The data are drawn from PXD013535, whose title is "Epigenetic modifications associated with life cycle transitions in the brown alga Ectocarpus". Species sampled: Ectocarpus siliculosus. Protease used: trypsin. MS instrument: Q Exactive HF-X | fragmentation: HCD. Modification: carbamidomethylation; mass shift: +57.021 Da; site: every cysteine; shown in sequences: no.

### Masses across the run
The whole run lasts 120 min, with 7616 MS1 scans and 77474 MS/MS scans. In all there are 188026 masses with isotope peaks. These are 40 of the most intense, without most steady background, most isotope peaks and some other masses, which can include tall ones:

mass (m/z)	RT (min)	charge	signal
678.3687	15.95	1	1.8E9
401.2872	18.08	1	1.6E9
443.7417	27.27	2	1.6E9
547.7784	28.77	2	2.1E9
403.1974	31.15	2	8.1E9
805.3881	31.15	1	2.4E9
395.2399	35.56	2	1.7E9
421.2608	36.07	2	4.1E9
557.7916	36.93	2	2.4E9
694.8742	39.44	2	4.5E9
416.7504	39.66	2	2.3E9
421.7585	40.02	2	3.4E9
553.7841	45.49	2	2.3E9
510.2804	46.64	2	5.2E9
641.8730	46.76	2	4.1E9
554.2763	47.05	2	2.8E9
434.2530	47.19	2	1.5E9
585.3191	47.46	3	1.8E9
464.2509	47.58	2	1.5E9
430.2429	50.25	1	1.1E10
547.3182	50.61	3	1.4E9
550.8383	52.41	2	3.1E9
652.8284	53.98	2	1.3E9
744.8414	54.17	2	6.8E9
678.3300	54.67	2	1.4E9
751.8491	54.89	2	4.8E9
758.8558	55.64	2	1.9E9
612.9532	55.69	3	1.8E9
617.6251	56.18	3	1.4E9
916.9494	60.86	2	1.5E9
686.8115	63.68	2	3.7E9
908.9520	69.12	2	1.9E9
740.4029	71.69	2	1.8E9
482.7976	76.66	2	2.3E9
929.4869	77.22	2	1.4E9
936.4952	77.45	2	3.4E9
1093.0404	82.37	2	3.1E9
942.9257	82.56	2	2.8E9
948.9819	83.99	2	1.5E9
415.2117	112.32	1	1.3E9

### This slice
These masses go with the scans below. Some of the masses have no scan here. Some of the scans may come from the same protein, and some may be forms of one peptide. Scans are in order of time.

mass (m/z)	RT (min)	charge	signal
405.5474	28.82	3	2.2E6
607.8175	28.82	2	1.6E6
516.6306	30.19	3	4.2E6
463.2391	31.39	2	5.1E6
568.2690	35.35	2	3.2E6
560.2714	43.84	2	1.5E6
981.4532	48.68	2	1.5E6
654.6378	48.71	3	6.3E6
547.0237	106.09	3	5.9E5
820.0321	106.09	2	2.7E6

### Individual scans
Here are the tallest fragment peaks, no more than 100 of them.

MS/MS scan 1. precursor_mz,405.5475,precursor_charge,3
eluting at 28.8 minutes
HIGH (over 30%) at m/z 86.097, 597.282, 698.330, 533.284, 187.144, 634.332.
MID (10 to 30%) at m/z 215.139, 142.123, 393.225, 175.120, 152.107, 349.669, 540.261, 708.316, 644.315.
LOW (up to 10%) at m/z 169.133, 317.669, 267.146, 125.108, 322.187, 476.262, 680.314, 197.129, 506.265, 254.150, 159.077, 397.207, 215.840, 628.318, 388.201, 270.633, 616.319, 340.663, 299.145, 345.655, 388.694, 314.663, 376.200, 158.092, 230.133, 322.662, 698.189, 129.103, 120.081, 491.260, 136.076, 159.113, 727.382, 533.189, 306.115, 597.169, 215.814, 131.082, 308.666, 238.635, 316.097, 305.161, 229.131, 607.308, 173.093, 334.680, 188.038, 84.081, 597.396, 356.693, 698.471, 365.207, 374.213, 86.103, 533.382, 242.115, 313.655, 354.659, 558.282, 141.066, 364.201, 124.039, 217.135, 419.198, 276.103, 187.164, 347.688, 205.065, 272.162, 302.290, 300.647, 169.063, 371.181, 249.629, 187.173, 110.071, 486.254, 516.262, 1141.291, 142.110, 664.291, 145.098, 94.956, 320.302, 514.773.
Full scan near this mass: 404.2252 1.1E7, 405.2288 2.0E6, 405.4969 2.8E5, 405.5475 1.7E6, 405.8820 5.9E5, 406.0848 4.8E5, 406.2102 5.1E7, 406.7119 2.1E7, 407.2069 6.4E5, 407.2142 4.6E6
Explained peaks: 175.120 -> y1; 628.318 -> y6; 314.663 -> y6(2+); 158.092 -> y1-NH3; 120.081 -> immonium F; 491.260 -> y5; 159.113 -> a2; 727.382 -> y7; 558.282 -> y11(2+); 364.201 -> y7(2+); 110.071 -> immonium H; 486.254 -> y9(2+); 514.773 -> y10(2+)
Proposed sequence: VSGPFVHAASSR - good, 90%

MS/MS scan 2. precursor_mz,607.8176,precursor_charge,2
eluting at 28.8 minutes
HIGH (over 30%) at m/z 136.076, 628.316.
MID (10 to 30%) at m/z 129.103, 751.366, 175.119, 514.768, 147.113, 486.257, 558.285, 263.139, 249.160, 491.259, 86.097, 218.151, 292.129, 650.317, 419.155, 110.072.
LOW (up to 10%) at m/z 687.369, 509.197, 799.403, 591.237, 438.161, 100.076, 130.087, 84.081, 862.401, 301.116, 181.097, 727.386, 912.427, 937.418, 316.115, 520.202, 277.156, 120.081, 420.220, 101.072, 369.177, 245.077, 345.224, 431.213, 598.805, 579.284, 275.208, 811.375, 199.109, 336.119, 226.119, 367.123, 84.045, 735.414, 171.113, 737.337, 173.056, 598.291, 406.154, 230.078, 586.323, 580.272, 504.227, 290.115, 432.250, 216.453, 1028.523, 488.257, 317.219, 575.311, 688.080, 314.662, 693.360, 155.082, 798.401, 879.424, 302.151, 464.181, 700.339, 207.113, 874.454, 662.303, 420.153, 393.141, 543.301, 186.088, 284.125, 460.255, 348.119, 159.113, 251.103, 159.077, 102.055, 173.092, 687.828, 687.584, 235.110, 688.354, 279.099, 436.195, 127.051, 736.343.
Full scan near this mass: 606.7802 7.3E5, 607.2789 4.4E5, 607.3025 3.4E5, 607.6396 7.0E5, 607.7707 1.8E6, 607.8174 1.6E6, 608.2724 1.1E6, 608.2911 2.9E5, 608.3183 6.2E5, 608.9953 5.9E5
The same neutral mass as scan 1, at another charge and at about the same time. Recurring here: that scan's y1, y5, y6, y6(2+), y7, y9(2+), y10(2+) and y11(2+).
Explained peaks: 628.316 -> y6; 175.119 -> y1; 514.768 -> y10(2+); 486.257 -> y9(2+); 558.285 -> y11(2+); 491.259 -> y5; 110.072 -> immonium H; 727.386 -> y7; 120.081 -> immonium F; 420.220 -> y4; 226.119 -> b3-H2O; 1028.523 -> y10; 488.257 -> b5; 314.662 -> y6(2+); 302.151 -> int(GPF); 874.454 -> y8; 460.255 -> a5; 159.113 -> a2
Proposed sequence: VSGPFVHAASSR - firm, 99%

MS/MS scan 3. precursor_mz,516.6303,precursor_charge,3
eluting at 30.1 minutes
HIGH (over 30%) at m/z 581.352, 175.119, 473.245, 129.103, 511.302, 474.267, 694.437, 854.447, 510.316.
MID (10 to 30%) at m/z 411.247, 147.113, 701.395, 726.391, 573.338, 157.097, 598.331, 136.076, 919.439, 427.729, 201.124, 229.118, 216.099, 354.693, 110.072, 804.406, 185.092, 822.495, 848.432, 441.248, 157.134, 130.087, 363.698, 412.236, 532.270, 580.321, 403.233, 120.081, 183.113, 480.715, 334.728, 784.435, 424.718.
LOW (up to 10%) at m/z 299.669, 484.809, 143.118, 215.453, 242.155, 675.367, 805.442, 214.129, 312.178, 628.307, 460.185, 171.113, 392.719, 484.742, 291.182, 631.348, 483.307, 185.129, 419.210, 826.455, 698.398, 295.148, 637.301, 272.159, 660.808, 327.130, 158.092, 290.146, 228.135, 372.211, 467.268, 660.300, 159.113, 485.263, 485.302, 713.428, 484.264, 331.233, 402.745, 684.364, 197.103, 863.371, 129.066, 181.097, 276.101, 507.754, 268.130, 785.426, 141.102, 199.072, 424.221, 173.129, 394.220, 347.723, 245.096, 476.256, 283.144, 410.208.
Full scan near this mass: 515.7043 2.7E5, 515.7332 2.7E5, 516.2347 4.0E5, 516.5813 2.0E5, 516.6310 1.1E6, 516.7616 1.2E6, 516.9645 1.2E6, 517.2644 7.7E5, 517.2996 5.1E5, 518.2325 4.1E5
Explained peaks: 581.352 -> y5; 175.119 -> y1; 511.302 -> b5; 694.437 -> y6; 854.447 -> b8; 510.316 -> y4; 411.247 -> y3; 726.391 -> b7; 598.331 -> b6; 427.729 -> b8(2+); 201.124 -> int(TV); 216.099 -> int(SQ); 354.693 -> b7-H2O(2+); 110.072 -> immonium H; 822.495 -> y7; 441.248 -> int(QQIA); 157.134 -> int(IA-CO); 363.698 -> b7(2+); 412.236 -> b4; 580.321 -> b6-H2O; 403.233 -> y7-NH3(2+); 183.113 -> int(TV-H2O); 299.669 -> b6(2+); 143.118 -> int(AV-CO); 214.129 -> b2; 312.178 -> y2; 171.113 -> int(AV); 291.182 -> y5(2+); 483.307 -> a5; 185.129 -> int(IA); 419.210 -> b8-NH3(2+); 826.455 -> a8; 698.398 -> a7; 295.148 -> y2-NH3; 158.092 -> y1-NH3; 467.268 -> y8-NH3(2+); 484.264 -> b9(2+); 197.103 -> b2-NH3; 173.129 -> int(TV-CO); 394.220 -> b4-H2O; 347.723 -> y6(2+)
Proposed sequence: GRPTVSQQIAVVHR - firm, 99%
Probable second peptide in the scan: SPM(ox)QVALDR (2+, m/z 516.76): 185.092 -> b2; 290.146 -> y2; 460.185 -> b4; 474.267 -> y4; 573.338 -> y5; 701.395 -> y6; 848.432 -> y7

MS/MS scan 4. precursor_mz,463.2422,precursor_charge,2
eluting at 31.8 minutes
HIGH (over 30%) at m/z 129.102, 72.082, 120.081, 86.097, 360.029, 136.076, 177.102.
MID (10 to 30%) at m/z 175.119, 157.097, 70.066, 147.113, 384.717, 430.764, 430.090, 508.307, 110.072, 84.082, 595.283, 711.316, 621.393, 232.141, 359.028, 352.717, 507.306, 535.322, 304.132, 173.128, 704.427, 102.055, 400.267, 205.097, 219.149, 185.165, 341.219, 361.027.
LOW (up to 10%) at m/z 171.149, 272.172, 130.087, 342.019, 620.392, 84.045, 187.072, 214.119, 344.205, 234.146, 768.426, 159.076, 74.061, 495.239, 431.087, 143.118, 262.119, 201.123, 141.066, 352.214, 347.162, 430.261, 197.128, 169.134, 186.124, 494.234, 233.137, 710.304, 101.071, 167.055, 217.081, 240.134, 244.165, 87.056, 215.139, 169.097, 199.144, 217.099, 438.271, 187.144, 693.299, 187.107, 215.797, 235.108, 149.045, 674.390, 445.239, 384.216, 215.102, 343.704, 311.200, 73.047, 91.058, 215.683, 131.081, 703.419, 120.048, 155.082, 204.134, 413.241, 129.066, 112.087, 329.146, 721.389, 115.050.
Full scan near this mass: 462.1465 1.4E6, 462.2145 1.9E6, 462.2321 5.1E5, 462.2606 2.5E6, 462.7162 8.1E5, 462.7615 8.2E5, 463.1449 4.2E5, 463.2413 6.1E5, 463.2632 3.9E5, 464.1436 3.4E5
Explained peaks: 129.102 -> y1-H2O; 120.081 -> immonium F; 177.102 -> a2; 70.066 -> immonium P; 147.113 -> y1; 84.082 -> immonium K-NH3; 535.322 -> y5; 102.055 -> immonium E; 205.097 -> b2; 341.219 -> y3; 130.087 -> y1-NH3; 84.045 -> immonium E-H2O; 262.119 -> b3; 244.165 -> y2; 438.271 -> y4; 721.389 -> y7
Proposed sequence: GFGEPPPPK - firm, 99%

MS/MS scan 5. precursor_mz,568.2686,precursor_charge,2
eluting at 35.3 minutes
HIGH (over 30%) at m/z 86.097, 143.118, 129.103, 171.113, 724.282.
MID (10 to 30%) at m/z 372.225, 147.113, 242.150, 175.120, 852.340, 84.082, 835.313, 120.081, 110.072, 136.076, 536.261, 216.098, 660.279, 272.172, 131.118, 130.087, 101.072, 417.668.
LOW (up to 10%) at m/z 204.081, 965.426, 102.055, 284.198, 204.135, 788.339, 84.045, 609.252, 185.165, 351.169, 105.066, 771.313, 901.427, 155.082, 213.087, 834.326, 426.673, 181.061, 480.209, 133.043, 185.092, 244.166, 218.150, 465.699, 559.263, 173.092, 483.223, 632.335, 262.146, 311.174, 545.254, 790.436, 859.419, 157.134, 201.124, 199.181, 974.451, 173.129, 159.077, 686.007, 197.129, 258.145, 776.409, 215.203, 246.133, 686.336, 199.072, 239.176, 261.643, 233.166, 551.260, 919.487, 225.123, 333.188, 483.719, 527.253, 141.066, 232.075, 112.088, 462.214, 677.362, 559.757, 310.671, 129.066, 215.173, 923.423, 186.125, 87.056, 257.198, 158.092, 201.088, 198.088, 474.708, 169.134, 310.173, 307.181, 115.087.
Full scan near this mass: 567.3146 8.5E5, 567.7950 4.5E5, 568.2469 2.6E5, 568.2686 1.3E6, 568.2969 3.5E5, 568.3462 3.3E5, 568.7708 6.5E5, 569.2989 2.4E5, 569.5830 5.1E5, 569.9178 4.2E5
Explained peaks: 86.097 -> immonium L/I; 143.118 -> a2; 129.103 -> y1-H2O; 171.113 -> b2; 724.282 -> y6; 147.113 -> y1; 242.150 -> int(LQ); 852.340 -> y7; 84.082 -> immonium K-NH3; 835.313 -> y7-NH3; 130.087 -> y1-NH3; 101.072 -> immonium Q; 417.668 -> y7-H2O(2+); 965.426 -> y8; 102.055 -> immonium E; 284.198 -> b3; 204.135 -> y2; 788.339 -> y7-CH4SO; 84.045 -> immonium E-H2O; 609.252 -> y5; 351.169 -> y3; 901.427 -> y8-CH4SO; 834.326 -> y7-H2O; 426.673 -> y7(2+); 480.209 -> y4; 559.263 -> parent-H2O(2+); 483.223 -> y8(2+); 545.254 -> y5-CH4SO; 559.757 -> parent-NH3(2+); 186.125 -> y2-H2O; 474.708 -> y8-NH3(2+)
Proposed sequence: GLLQDEEM(ox)GK - firm, 99%

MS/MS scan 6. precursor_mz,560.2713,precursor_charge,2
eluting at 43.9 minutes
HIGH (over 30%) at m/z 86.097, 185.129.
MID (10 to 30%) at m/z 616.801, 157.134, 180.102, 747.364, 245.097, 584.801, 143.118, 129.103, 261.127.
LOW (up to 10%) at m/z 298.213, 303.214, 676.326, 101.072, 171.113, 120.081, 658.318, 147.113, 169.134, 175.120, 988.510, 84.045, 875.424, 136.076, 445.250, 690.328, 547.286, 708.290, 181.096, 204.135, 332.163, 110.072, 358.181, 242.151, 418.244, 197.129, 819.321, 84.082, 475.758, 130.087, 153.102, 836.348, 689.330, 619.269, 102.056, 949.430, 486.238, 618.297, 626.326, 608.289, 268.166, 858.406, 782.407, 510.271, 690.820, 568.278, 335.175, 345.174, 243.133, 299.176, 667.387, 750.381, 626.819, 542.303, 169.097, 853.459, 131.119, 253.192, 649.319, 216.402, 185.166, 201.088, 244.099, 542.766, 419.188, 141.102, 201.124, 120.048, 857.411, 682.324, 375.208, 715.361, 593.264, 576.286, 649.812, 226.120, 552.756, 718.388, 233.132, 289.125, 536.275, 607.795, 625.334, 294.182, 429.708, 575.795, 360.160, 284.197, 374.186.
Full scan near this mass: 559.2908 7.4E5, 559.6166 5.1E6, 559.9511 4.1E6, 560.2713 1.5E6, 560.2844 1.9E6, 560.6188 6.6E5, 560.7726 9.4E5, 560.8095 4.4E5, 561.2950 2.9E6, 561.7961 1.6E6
Against scan 5, the neutral mass is about 15.99 Da lighter. Shared peaks include scan 5's b2, b3, y1 and y2. Moved by the same mass: that scan's y3 to 335.175, y5 to 593.264, y6 to 708.290, y7 to 836.348, y8 to 949.430.
Explained peaks: 86.097 -> immonium L/I; 143.118 -> a2; 129.103 -> y1-H2O; 101.072 -> immonium Q; 171.113 -> b2; 147.113 -> y1; 84.045 -> immonium E-H2O; 708.290 -> y6; 204.135 -> y2; 819.321 -> y7-NH3; 84.082 -> immonium K-NH3; 130.087 -> y1-NH3; 153.102 -> b2-H2O; 836.348 -> y7; 102.056 -> immonium E; 949.430 -> y8; 335.175 -> y3; 593.264 -> y5; 284.197 -> b3
Proposed sequence: GLLQDEEMGK - firm, 99%
Probable second peptide in the scan: IALM(ox)PM(ox)LQAEEDRK (3+, m/z 559.62): 185.129 -> b2; 298.213 -> b3; 303.214 -> y2; 418.244 -> y3; 445.250 -> b4; 542.303 -> b5; 547.286 -> y4; 676.326 -> y5; 747.364 -> y6; 875.424 -> y7; 988.510 -> y8

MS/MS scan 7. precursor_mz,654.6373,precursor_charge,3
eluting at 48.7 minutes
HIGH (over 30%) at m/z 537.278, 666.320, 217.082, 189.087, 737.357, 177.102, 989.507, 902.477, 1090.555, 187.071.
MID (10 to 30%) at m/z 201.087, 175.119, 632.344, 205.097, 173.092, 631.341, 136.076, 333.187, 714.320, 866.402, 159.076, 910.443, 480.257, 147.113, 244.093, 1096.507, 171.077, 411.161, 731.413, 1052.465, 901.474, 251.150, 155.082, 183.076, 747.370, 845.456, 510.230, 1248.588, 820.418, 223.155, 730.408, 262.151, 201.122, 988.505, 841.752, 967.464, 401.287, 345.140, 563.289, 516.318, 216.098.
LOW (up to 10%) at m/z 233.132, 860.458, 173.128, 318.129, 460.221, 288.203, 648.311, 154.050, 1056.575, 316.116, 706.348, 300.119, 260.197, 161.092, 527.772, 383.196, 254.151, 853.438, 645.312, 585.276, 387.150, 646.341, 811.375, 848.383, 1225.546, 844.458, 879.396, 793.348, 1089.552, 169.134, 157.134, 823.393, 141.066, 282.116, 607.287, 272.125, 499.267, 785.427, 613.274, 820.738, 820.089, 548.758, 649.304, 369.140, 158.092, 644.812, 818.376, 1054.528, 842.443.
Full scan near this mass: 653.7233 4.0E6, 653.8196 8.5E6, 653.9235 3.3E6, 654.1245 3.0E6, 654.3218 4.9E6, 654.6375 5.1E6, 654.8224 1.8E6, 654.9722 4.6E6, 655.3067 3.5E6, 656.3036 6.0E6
Explained peaks: 537.278 -> y5; 666.320 -> y6; 737.357 -> y7; 177.102 -> a2; 175.119 -> y1; 205.097 -> b2; 333.187 -> y3; 714.320 -> b7; 866.402 -> y8; 910.443 -> b9; 480.257 -> y4; 1096.507 -> b11; 411.161 -> int(GSHE); 1052.465 -> y10; 1248.588 -> y12; 262.151 -> y2; 967.464 -> b10; 648.311 -> y6-H2O; 316.116 -> int(GEE); 254.151 -> int(PVG); 585.276 -> b6; 387.150 -> int(GEEA); 811.375 -> b8; 848.383 -> y8-H2O; 1225.546 -> b12; 613.274 -> b12(2+); 548.758 -> b11(2+); 158.092 -> y1-NH3
Proposed sequence: GFVGSHEPVGEEAEGFASR - firm, 99%

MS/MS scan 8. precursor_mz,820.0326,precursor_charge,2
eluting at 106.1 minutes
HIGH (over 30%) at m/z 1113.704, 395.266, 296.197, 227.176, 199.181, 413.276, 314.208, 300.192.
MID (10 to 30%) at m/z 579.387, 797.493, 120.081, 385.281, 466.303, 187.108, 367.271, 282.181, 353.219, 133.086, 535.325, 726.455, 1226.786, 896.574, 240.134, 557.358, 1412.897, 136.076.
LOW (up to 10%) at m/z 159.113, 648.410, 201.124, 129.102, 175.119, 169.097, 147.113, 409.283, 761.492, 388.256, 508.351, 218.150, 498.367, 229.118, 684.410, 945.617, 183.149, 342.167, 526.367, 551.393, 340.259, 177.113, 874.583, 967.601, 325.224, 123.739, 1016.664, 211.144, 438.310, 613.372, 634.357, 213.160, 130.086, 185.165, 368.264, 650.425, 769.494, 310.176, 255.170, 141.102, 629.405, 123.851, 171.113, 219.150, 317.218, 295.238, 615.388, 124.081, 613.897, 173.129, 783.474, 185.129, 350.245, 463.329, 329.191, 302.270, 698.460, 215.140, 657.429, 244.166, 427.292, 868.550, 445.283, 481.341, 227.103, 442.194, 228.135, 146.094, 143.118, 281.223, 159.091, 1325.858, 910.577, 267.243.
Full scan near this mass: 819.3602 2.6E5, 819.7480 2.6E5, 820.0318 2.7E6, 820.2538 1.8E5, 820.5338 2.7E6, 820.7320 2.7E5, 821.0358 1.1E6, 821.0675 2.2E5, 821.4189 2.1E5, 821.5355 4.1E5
Explained peaks: 1113.704 -> y11; 395.266 -> b4-H2O; 296.197 -> b3-H2O; 227.176 -> b2; 199.181 -> a2; 413.276 -> b4; 314.208 -> b3; 300.192 -> y3-NH3; 579.387 -> int(PAALLL); 120.081 -> immonium F; 385.281 -> a4; 466.303 -> int(PAALL); 187.108 -> int(SV); 282.181 -> int(IPA); 353.219 -> int(IPAA); 535.325 -> y5; 1226.786 -> y12; 240.134 -> int(PAA); 557.358 -> y11(2+); 1412.897 -> y14; 159.113 -> int(SV-CO); 648.410 -> y6; 201.124 -> y2-NH3; 129.102 -> y1-H2O; 169.097 -> int(PA); 147.113 -> y1; 761.492 -> y7; 388.256 -> y4; 508.351 -> b5-H2O; 218.150 -> y2; 945.617 -> y9; 183.149 -> int(IP-CO); 340.259 -> int(LLL); 874.583 -> y8; 211.144 -> int(IP); 213.160 -> int(VI); 130.086 -> y1-NH3; 185.165 -> int(VI-CO); 141.102 -> int(PA-CO); 171.113 -> int(AV); 317.218 -> y3; 613.897 -> y12(2+); 185.129 -> int(AL); 445.283 -> int(LLFA); 143.118 -> int(AV-CO); 1325.858 -> y13
Proposed sequence: LISVIPAALLLFAVAK - firm, 99%

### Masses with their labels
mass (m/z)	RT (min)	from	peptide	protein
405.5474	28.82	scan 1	VSGPFVHAASSR	Uncharacterized protein (D7G625)
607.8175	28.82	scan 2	VSGPFVHAASSR	Uncharacterized protein (D7G625)
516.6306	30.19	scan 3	GRPTVSQQIAVVHR	Uncharacterized protein (D7G625)
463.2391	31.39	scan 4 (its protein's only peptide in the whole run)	GFGEPPPPK	Uncharacterized protein (D7FX62) (rests on one peptide)
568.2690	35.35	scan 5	GLLQDEEM(ox)GK	Uncharacterized protein (D7G625)
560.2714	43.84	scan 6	GLLQDEEMGK	Uncharacterized protein (D7G625)
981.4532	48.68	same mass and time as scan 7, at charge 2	GFVGSHEPVGEEAEGFASR	Uncharacterized protein (D7G625)
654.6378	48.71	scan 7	GFVGSHEPVGEEAEGFASR	Uncharacterized protein (D7G625)
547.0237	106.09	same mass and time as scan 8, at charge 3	LISVIPAALLLFAVAK	Uncharacterized protein (D7G625)
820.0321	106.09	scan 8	LISVIPAALLLFAVAK	Uncharacterized protein (D7G625)

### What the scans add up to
- Scans 1, 2, 3, 5, 6, 7 and 8: 5 peptides of Uncharacterized protein (Esi_0071_0036, D7G625). These scans cover residues 2001-2028, 2056-2084 and 2122-2135 of its 2152 residues.